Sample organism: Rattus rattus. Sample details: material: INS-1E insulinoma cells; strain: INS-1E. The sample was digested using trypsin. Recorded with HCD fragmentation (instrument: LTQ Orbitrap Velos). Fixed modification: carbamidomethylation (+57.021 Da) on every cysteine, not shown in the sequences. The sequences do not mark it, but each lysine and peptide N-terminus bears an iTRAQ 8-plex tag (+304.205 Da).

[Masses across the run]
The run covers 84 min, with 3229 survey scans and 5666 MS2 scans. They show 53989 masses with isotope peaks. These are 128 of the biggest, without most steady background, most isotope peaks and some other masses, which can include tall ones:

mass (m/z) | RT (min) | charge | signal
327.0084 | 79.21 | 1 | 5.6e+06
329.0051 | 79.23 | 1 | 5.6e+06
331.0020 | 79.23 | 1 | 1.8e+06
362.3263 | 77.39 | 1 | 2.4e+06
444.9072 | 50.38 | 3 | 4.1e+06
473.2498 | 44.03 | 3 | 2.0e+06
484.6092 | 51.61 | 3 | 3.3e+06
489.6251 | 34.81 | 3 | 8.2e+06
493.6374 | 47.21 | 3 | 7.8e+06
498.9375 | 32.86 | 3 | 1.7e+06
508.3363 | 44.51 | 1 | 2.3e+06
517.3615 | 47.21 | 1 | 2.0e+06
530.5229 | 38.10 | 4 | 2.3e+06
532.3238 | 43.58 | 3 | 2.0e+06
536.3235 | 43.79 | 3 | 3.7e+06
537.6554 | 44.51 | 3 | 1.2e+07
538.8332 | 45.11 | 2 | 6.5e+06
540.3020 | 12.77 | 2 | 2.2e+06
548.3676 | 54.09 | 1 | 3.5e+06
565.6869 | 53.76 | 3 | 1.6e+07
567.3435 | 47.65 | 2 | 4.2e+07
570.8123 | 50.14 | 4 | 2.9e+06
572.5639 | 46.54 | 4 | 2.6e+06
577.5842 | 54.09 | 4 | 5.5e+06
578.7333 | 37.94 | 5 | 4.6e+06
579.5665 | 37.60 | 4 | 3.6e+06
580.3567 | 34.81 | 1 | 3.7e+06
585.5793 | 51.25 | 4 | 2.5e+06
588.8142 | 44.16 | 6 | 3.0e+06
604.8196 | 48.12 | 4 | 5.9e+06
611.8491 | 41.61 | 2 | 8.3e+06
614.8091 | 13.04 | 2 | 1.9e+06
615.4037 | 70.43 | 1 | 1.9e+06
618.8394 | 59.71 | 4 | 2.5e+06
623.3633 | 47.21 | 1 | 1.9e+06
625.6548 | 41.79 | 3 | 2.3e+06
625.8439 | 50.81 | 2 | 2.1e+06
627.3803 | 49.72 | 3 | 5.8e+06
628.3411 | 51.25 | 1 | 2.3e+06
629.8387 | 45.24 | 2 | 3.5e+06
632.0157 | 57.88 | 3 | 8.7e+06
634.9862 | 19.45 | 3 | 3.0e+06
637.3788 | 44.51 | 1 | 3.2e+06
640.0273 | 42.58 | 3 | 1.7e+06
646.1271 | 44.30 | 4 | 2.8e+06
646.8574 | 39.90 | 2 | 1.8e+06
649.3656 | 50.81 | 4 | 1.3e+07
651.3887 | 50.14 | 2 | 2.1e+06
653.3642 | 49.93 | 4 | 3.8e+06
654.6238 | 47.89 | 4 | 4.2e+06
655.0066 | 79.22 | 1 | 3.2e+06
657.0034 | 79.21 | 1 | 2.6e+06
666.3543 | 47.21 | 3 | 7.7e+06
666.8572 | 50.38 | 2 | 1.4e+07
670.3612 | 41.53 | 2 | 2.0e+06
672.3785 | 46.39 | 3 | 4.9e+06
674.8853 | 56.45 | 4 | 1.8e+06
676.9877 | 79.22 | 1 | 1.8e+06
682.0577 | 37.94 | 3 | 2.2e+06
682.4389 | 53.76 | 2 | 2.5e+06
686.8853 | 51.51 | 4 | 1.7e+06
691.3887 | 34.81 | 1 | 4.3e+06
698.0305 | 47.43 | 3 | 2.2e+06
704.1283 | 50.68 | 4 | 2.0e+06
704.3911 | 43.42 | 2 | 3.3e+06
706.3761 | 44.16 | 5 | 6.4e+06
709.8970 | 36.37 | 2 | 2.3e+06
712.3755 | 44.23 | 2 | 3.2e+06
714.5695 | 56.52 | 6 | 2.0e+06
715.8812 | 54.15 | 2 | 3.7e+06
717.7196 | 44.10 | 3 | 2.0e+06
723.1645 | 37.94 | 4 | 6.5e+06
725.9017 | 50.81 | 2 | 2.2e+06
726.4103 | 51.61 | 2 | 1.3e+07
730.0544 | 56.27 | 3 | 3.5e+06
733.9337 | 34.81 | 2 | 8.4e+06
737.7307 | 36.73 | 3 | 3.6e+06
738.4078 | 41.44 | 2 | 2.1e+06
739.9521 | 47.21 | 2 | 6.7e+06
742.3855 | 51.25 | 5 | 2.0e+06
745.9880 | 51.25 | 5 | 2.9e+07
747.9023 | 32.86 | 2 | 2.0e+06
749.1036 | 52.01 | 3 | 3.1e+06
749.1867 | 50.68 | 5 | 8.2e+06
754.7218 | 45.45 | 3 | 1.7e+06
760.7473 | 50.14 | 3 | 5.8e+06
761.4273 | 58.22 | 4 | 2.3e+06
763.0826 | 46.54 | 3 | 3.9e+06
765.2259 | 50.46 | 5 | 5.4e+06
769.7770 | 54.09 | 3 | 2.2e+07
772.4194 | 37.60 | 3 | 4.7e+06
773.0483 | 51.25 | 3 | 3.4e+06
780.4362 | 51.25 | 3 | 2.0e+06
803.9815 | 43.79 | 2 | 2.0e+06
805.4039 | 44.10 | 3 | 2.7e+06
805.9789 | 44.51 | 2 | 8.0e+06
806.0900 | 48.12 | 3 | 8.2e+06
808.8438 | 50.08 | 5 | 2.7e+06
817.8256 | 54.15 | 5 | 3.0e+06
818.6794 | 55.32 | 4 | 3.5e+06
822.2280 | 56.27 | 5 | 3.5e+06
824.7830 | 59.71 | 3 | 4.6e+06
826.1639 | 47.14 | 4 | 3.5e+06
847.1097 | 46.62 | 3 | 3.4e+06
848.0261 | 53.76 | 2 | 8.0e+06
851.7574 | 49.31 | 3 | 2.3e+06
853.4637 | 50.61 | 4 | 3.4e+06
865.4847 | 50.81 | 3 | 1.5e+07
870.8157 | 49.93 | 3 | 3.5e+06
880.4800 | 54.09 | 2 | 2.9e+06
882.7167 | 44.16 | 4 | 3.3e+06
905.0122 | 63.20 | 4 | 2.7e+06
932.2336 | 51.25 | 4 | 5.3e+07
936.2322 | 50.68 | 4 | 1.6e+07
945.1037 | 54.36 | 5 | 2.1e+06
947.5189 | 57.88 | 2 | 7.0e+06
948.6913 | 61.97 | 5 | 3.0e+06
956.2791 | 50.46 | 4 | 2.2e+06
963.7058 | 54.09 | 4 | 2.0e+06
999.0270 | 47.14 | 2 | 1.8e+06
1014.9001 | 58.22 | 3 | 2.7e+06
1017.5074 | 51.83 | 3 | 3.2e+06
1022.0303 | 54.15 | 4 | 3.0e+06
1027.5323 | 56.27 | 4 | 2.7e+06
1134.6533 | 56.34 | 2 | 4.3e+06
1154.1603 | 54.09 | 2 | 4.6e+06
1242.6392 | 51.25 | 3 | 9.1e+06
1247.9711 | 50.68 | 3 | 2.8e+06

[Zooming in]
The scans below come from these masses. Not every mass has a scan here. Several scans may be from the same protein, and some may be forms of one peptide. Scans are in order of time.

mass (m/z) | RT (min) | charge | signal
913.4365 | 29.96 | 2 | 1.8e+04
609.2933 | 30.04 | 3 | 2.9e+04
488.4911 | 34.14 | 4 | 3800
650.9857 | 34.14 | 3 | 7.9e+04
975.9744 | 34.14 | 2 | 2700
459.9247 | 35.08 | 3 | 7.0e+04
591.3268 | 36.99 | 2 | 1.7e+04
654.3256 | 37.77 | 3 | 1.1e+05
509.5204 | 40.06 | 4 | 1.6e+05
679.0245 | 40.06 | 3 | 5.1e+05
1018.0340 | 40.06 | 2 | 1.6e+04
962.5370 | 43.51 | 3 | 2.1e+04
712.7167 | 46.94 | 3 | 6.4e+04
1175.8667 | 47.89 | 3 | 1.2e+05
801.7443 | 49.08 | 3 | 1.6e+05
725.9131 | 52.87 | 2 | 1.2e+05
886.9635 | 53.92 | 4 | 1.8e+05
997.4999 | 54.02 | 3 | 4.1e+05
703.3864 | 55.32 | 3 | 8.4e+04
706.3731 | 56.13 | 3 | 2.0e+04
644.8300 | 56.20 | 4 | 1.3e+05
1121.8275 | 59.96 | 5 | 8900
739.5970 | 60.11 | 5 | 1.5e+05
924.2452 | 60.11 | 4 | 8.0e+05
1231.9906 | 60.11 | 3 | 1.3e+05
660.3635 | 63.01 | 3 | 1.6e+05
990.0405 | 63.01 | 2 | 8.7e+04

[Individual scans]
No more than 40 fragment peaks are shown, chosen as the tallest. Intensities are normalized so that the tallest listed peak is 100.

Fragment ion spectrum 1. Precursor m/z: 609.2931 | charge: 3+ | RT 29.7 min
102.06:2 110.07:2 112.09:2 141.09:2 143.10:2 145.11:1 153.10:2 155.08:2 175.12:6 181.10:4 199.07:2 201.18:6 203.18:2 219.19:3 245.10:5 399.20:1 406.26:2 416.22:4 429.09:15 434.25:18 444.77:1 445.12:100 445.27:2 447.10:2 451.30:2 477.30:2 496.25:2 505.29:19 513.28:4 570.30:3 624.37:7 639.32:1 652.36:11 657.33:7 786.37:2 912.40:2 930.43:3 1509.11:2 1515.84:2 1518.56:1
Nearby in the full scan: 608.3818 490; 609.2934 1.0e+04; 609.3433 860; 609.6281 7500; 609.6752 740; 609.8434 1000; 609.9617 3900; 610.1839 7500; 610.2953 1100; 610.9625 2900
Likeliest peptide: EAFPM[+15.9949]GSESGPPSGR
Certainty: 99%
Ions assigned: 102.06 Imm-E, 112.09 Imm-R-17, 175.12 y1, 399.20 y4-17, 406.26 a1, 416.22 y4, 434.25 b1, 477.30 a2, 496.25 y5-17, 505.29 b2, 513.28 y5, 570.30 y6, 624.37 a3, 639.32 y7-18, 652.36 b3, 657.33 y7, 786.37 y8, 912.40 y10-18, 930.43 y10

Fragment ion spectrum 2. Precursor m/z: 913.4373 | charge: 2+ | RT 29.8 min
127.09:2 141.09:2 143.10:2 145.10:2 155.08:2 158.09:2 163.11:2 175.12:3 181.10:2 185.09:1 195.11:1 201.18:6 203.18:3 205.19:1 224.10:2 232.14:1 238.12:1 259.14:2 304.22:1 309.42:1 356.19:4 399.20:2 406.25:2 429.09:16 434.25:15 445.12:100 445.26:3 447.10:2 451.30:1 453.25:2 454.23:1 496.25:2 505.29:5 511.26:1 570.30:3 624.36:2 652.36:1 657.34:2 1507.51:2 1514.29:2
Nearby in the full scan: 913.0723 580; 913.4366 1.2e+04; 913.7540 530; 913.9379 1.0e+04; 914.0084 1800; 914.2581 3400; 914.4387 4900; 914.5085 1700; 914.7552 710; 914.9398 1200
Same neutral mass as scan 1, at another charge and at about the same time. Shared peaks include that scan's b1, b2, b3, y1, y6 and y7.
Likeliest peptide: EAFPM[+15.9949]GSESGPPSGR
Certainty: 99%
Ions assigned: 158.09 y1-17, 175.12 y1, 232.14 y2, 399.20 y4-17, 406.25 a1, 434.25 b1, 496.25 y5-17, 505.29 b2, 570.30 y6, 624.36 a3, 652.36 b3, 657.34 y7

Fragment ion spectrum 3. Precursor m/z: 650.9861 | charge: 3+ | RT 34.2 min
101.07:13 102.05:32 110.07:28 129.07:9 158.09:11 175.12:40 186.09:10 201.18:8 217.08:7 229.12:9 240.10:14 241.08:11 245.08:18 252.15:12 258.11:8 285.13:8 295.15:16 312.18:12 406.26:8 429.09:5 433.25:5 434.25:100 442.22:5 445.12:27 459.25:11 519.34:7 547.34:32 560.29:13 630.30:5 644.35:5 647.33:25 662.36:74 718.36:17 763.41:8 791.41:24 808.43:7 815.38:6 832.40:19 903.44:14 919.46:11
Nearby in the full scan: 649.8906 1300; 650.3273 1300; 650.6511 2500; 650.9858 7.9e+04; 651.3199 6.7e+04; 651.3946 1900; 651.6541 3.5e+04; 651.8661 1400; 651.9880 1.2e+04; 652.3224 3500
Likeliest peptide: EIDEQEANASTFHR
Certainty: 99%
Ions assigned: 101.07 Imm-Q, 102.05 Imm-E, 110.07 Imm-H, 158.09 y1-17, 175.12 y1, 186.09 AN internal, 217.08 DE-28 internal, 229.12 ID internal, 240.10 EQ-18 internal, 245.08 DE internal, 258.11 EQ internal, 285.13 FH internal, 295.15 y2-17, 312.18 y2, 406.26 a1, 434.25 b1, 442.22 y3-17, 459.25 y3, 519.34 a2, 547.34 b2, 560.29 y4, 630.30 y5-17, 644.35 b3-18, 647.33 y5, 662.36 b3, 718.36 y6, 763.41 a4, 791.41 b4, 815.38 y7-17, 832.40 y7, 903.44 y8, 919.46 b5

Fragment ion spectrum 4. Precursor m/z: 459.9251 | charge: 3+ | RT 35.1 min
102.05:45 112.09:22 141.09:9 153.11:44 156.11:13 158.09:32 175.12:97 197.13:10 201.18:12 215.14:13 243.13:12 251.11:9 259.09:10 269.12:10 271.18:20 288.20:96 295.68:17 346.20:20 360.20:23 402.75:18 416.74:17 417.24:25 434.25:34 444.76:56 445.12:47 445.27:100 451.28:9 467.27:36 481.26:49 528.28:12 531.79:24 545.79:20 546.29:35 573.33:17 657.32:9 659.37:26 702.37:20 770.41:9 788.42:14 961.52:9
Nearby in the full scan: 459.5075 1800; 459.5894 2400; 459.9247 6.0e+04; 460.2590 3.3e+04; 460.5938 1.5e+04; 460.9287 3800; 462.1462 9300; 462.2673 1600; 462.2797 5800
Likeliest peptide: ERELEEIR
Certainty: 80%
Also possible: ERELEELR (20%)
Ions assigned (top candidate): 102.05 Imm-E, 112.09 Imm-R-17, 158.09 y1-17, 175.12 y1, 215.14 EL-28 internal, 243.13 EL internal, 259.09 EE internal, 271.18 y2-17, 288.20 y2, 295.68 b2^2, 360.20 b3^2, 416.74 b4^2, 417.24 y3, 434.25 b1, 481.26 b5^2, 528.28 y4-18, 545.79 b6^2, 546.29 y4, 573.33 b2-17, 659.37 y5, 702.37 b3-17, 770.41 y6-18, 788.42 y6, 961.52 b5

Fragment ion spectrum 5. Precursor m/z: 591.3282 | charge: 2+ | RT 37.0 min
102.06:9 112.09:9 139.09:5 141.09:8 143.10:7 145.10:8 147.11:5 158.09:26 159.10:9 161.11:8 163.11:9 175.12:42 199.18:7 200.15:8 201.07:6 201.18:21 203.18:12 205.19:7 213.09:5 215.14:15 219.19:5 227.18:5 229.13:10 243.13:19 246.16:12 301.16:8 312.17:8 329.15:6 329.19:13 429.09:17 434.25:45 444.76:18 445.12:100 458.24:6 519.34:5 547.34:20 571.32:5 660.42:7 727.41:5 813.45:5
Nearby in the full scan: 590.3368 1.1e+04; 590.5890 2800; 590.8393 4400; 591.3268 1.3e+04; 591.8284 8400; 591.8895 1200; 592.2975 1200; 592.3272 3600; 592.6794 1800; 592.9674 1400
Likeliest peptide: ELLEM[+15.9949]AR
Certainty: 99%
Ions assigned: 102.06 Imm-E, 112.09 Imm-R-17, 158.09 y1-17, 175.12 y1, 229.13 y2-17, 246.16 y2, 329.19 y3-64, 434.25 b1, 458.24 y4-64, 519.34 a2, 547.34 b2, 571.32 y5-64, 660.42 b3

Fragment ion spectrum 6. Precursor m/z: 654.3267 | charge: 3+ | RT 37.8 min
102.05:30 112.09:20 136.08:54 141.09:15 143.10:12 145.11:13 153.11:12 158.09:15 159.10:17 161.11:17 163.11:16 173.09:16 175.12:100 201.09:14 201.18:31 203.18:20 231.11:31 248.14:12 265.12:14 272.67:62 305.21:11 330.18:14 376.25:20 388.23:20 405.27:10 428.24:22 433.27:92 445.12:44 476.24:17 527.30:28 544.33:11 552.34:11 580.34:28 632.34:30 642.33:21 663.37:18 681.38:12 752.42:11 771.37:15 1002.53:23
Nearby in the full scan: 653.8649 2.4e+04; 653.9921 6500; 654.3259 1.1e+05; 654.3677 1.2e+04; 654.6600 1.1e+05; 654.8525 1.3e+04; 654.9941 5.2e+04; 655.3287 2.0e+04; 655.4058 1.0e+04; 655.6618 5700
Likeliest peptide: QFTAEEYEDVNRR
Certainty: 99%
Ions assigned: 102.05 Imm-E, 112.09 Imm-R-17, 136.08 Imm-Y, 158.09 y1-17, 173.09 TA internal, 175.12 y1, 201.09 AE internal, 272.67 y4^2, 305.21 intact tag, 330.18 y5^2, 405.27 a1, 428.24 y3-17, 433.27 b1, 476.24 y7^2, 527.30 y4-17, 544.33 y4, 552.34 a2, 580.34 b2, 642.33 y5-17, 663.37 b3-18, 681.38 b3, 752.42 b4, 771.37 y6-17

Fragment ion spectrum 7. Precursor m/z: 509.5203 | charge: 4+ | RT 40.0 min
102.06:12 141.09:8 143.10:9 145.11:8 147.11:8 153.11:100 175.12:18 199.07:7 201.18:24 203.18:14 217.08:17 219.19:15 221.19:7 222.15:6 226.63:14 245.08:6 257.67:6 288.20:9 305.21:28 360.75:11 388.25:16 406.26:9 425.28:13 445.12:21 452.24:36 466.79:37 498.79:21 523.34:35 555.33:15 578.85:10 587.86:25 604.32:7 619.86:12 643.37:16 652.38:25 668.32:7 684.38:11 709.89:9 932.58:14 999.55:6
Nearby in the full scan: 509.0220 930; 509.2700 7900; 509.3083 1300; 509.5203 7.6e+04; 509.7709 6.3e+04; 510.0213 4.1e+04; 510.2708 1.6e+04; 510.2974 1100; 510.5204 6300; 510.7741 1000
Likeliest peptide: M[+15.9949]TDEEIM[+15.9949]EKLR
Certainty: 99%
Ions assigned: 102.06 Imm-E, 175.12 y1, 288.20 y2, 305.21 intact tag, 360.75 y3^2, 425.28 y4^2, 452.24 b1, 466.79 y5-64^2, 498.79 y5^2, 523.34 y6-64^2, 555.33 y6^2, 587.86 y7-64^2, 604.32 b3-64, 619.86 y7^2, 652.38 y8-64^2, 668.32 b3, 684.38 y8^2, 932.58 y5-64

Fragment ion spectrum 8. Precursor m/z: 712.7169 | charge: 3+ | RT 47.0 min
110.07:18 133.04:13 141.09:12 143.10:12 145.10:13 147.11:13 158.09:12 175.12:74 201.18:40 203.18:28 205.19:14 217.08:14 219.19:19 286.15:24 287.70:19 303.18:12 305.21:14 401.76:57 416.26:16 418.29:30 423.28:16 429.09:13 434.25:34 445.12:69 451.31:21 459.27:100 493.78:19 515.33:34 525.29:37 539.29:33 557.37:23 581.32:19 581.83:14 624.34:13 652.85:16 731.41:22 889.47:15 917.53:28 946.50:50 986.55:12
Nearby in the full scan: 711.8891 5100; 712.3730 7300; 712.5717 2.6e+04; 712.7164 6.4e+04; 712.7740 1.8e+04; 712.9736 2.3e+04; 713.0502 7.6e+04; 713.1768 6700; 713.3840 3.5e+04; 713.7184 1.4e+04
Likeliest peptide: LRLDDCLGGTSEVIQR
Certainty: 99%
Ions assigned: 133.04 Imm-C(cam), 158.09 y1-17, 175.12 y1, 217.08 SE internal, 286.15 y2-17, 287.70 b2^2, 303.18 y2, 305.21 intact tag, 401.76 b4^2, 416.26 y3, 418.29 b1, 459.27 b5^2, 515.33 y4, 539.29 b6^2, 557.37 b2-17, 624.34 b8^2, 652.85 b9^2, 731.41 y6, 889.47 y8, 917.53 b5, 946.50 y9

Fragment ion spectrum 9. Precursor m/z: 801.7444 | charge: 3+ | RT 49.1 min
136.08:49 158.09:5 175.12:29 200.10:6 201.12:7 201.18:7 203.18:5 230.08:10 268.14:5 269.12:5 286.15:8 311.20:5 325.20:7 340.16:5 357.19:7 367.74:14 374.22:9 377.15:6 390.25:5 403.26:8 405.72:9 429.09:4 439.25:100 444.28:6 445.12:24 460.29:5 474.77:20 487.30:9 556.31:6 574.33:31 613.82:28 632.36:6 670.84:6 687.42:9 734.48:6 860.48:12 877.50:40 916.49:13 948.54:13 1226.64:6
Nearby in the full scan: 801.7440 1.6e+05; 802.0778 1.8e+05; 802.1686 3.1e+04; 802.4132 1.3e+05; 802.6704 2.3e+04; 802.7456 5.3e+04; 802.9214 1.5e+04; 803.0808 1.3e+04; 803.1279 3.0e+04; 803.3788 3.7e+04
Likeliest peptide: RTSIDAYDNFDNISLAQR
Certainty: 99%
Ions assigned: 136.08 Imm-Y, 158.09 y1-17, 175.12 y1, 200.10 AQ internal, 201.12 SI internal, 230.08 DN internal, 286.15 y2-17, 325.20 b3^2, 357.19 y3-17, 374.22 y3, 377.15 DNF internal, 439.25 b5^2, 474.77 b6^2, 487.30 y4, 556.31 b7^2, 574.33 y5, 613.82 b8^2, 632.36 b3-17, 670.84 b9^2, 687.42 y6, 860.48 b5-17, 877.50 b5, 916.49 y8, 948.54 b6, 1226.64 b8

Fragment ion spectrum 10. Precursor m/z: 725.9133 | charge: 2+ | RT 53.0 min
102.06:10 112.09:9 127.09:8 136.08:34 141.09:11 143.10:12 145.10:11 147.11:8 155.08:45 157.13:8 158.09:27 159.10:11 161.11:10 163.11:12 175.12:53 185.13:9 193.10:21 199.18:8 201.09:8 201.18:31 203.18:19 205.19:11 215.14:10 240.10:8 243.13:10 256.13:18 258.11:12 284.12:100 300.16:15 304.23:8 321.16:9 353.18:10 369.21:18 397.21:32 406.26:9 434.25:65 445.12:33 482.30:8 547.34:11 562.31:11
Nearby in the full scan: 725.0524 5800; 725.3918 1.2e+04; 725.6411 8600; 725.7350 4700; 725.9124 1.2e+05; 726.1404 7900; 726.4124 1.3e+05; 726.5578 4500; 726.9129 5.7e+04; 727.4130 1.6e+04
Likeliest peptide: ELPGELLGYR
Certainty: 90%
Ions assigned: 102.06 Imm-E, 112.09 Imm-R-17, 136.08 Imm-Y, 158.09 y1-17, 175.12 y1, 284.12 PGE internal, 300.16 GEL internal, 321.16 y2-17, 397.21 LPGE internal, 406.26 a1, 434.25 b1, 547.34 b2

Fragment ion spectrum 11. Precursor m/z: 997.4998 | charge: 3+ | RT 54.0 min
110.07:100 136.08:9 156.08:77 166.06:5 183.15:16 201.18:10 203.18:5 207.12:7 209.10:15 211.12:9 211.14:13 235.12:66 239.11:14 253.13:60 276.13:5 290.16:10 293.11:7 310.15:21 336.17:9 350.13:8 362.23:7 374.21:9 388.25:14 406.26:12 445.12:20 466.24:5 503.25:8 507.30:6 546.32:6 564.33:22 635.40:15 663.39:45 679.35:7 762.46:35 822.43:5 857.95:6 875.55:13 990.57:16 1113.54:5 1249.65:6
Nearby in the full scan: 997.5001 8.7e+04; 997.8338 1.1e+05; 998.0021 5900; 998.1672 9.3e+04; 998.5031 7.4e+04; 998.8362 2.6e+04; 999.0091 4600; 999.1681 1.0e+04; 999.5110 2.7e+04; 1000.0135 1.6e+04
Likeliest peptide: TTGVVLDSGDGVTHAVPIYEGFAM[+15.9949]PH
Certainty: 65%
Also possible: TTGVVLDSGDGVTHAVP[+15.9949]IYEGFAMPH (20%)
Ions assigned (top candidate): 110.07 Imm-H, 136.08 Imm-Y, 156.08 y1, 183.15 PI-28 internal, 209.10 HA internal, 211.12 TH-28 internal, 211.14 PI internal, 235.12 y2-18, 239.11 TH internal, 253.13 y2, 276.13 GFA internal, 293.11 YE internal, 310.15 THA internal, 336.17 y3-64, 350.13 YEG internal, 374.21 PIY internal, 406.26 b1, 503.25 PIYE internal, 507.30 b2, 546.32 b3-18, 564.33 b3, 635.40 a4, 663.39 b4, 762.46 b5, 822.43 b14^2, 857.95 b15^2, 875.55 b6, 990.57 b7, 1113.54 y10-64, 1249.65 b10

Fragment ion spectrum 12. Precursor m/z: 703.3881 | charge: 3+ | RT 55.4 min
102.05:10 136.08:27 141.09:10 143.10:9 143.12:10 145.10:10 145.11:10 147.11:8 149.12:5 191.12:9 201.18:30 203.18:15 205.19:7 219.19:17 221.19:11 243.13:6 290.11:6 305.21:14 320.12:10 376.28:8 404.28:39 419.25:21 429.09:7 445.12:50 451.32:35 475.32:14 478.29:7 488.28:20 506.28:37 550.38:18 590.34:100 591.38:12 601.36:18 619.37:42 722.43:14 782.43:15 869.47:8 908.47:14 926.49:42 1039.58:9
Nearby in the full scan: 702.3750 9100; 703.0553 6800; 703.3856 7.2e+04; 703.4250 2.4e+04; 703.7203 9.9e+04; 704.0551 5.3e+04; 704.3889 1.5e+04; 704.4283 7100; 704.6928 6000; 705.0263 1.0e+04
Likeliest peptide: NSIYSGLEAFGDVK
Certainty: 99%
Ions assigned: 102.05 Imm-E, 136.08 Imm-Y, 243.13 LE internal, 305.21 intact tag, 320.12 FGD internal, 419.25 b1, 451.32 y1, 478.29 a2, 488.28 b2-18, 506.28 b2, 550.38 y2, 591.38 a3, 601.36 b3-18, 619.37 b3, 722.43 y4, 782.43 b4, 908.47 b6-18, 926.49 b6, 1039.58 b7

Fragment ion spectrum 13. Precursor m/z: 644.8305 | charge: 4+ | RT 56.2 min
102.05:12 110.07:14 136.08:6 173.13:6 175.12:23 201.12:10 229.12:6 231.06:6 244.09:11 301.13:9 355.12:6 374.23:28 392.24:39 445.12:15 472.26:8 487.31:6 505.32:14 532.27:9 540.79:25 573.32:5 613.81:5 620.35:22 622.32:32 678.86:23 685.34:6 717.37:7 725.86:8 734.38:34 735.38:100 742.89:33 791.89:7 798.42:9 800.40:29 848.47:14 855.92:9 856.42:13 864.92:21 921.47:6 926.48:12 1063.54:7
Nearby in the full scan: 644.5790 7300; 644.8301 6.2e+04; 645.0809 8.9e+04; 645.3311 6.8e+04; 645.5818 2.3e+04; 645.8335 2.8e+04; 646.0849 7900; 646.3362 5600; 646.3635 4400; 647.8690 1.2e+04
Likeliest peptide: SIDDLEDQLYHQLEQNRR
Certainty: 99%
Ions assigned: 102.05 Imm-E, 110.07 Imm-H, 136.08 Imm-Y, 175.12 y1, 201.12 ID-28 internal, 229.12 ID internal, 231.06 DD internal, 244.09 DQ internal, 301.13 YH internal, 392.24 b1, 472.26 y7^2, 487.31 b2-18, 505.32 b2, 532.27 y8-17^2, 540.79 y8^2, 573.32 y4, 613.81 y9-17^2, 620.35 b3, 622.32 y9^2, 678.86 y10^2, 685.34 y5-17, 717.37 b4-18, 734.38 y11-17^2, 735.38 b4, 742.89 y11^2, 791.89 y12-17^2, 798.42 y6-17, 800.40 y12^2, 848.47 b5, 855.92 y13-18^2, 856.42 y13-17^2, 864.92 y13^2, 921.47 y14^2, 926.48 y7-17, 1063.54 y8-17

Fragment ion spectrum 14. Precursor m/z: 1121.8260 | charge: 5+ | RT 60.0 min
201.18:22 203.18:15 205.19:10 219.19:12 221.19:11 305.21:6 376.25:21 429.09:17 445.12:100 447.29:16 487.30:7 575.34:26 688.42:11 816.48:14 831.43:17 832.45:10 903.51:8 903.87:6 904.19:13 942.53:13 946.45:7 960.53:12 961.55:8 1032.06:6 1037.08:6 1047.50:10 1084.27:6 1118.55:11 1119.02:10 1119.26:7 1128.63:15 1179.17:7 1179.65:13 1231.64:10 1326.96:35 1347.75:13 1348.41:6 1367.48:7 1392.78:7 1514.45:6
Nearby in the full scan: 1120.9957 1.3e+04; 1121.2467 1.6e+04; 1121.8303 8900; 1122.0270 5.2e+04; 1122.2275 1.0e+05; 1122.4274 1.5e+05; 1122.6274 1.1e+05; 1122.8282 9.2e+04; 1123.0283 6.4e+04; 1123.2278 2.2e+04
Likeliest peptide: none found

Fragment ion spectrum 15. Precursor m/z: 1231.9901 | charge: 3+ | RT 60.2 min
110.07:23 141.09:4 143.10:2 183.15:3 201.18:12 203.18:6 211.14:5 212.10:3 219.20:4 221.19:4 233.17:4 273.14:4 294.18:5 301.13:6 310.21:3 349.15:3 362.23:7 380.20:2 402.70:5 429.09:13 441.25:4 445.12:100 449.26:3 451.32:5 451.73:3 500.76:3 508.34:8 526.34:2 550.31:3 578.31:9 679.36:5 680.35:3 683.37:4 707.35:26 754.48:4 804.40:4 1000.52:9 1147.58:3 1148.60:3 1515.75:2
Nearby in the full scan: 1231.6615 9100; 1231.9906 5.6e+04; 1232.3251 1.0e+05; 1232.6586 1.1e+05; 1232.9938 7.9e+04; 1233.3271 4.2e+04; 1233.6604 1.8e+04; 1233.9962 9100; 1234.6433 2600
Likeliest peptide: GSEEPPVFLEIHYTGSPNATEAPLVFVGK
Certainty: 90%
Ions assigned: 110.07 Imm-H, 294.18 PPV internal, 310.21 PLV internal, 362.23 b1, 441.25 PPVF internal, 449.26 b2, 451.32 y1, 508.34 y2, 550.31 a3, 578.31 b3, 679.36 a4, 683.37 PPVFLE internal, 707.35 b4, 754.48 y4, 804.40 b5, 1000.52 b7, 1147.58 b8, 1148.60 b8 isotope

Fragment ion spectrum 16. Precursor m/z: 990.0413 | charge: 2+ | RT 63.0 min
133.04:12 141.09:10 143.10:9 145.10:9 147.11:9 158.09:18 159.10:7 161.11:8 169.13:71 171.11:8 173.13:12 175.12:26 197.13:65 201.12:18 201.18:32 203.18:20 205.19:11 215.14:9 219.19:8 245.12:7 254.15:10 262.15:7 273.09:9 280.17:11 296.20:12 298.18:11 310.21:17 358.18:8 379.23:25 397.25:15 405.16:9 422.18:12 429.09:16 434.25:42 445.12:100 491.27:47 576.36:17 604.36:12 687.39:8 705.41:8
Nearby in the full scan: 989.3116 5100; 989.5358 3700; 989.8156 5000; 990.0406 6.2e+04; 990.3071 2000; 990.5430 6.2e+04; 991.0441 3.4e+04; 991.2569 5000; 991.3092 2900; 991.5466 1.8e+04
Likeliest peptide: EGLTPVLSLLTECSR
Certainty: 99%
Ions assigned: 133.04 Imm-C(cam), 158.09 y1-17, 175.12 y1, 245.12 y2-17, 262.15 y2, 280.17 TPV-18 internal, 298.18 TPV internal, 310.21 PVL internal, 397.25 PVLS internal, 405.16 y3-17, 422.18 y3, 434.25 b1, 491.27 b2, 576.36 a3, 604.36 b3, 687.39 b4-18, 705.41 b4

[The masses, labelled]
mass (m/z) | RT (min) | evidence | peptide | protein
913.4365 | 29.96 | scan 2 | EAFPM[+15.9949]GSESGPPSGR | Arvcf
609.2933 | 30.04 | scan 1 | EAFPM[+15.9949]GSESGPPSGR | Arvcf
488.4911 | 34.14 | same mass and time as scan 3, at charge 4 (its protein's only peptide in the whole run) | EIDEQEANASTFHR | Herc2 (rests on one peptide)
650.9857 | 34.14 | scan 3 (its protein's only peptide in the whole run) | EIDEQEANASTFHR | Herc2 (rests on one peptide)
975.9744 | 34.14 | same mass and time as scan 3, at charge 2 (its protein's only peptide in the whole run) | EIDEQEANASTFHR | Herc2 (rests on one peptide)
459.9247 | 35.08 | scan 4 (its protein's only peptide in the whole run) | ERELEEIR (I or L uncertain) | Sart1 (rests on one peptide)
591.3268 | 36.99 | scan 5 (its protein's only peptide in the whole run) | ELLEM[+15.9949]AR | Irf3 (rests on one peptide)
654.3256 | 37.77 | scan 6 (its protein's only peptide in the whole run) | QFTAEEYEDVNRR | Atp11b (rests on one peptide)
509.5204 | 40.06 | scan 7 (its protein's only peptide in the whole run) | M[+15.9949]TDEEIM[+15.9949]EKLR | Pak2 (rests on one peptide)
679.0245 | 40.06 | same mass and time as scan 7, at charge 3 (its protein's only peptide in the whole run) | M[+15.9949]TDEEIM[+15.9949]EKLR | Pak2 (rests on one peptide)
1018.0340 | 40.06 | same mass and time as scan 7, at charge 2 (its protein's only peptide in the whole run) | M[+15.9949]TDEEIM[+15.9949]EKLR | Pak2 (rests on one peptide)
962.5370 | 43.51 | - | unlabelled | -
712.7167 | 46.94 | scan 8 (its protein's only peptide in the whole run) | LRLDDCLGGTSEVIQR | Sin3b (rests on one peptide)
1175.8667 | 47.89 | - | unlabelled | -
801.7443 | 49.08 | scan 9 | RTSIDAYDNFDNISLAQR | Cltc
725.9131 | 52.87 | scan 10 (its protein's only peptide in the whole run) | ELPGELLGYR | Ptprf (rests on one peptide)
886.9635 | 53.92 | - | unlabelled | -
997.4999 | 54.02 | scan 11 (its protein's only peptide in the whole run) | TTGVVLDSGDGVTHAVPIYEGFAM[+15.9949]PH (site uncertain) | Actr1b (rests on one peptide)
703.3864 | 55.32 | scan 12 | NSIYSGLEAFGDVK | Hmgcs1
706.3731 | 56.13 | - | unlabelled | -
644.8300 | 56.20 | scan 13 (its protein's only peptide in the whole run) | SIDDLEDQLYHQLEQNRR | Tpm1 (rests on one peptide)
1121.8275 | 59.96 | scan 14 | unlabelled | -
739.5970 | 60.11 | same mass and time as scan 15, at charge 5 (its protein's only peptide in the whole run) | GSEEPPVFLEIHYTGSPNATEAPLVFVGK | Lap3 (rests on one peptide)
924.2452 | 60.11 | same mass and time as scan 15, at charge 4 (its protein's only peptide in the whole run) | GSEEPPVFLEIHYTGSPNATEAPLVFVGK | Lap3 (rests on one peptide)
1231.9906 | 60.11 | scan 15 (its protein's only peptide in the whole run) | GSEEPPVFLEIHYTGSPNATEAPLVFVGK | Lap3 (rests on one peptide)
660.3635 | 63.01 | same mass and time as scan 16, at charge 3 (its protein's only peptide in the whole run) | EGLTPVLSLLTECSR | Ric8b (rests on one peptide)
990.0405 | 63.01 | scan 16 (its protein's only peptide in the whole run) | EGLTPVLSLLTECSR | Ric8b (rests on one peptide)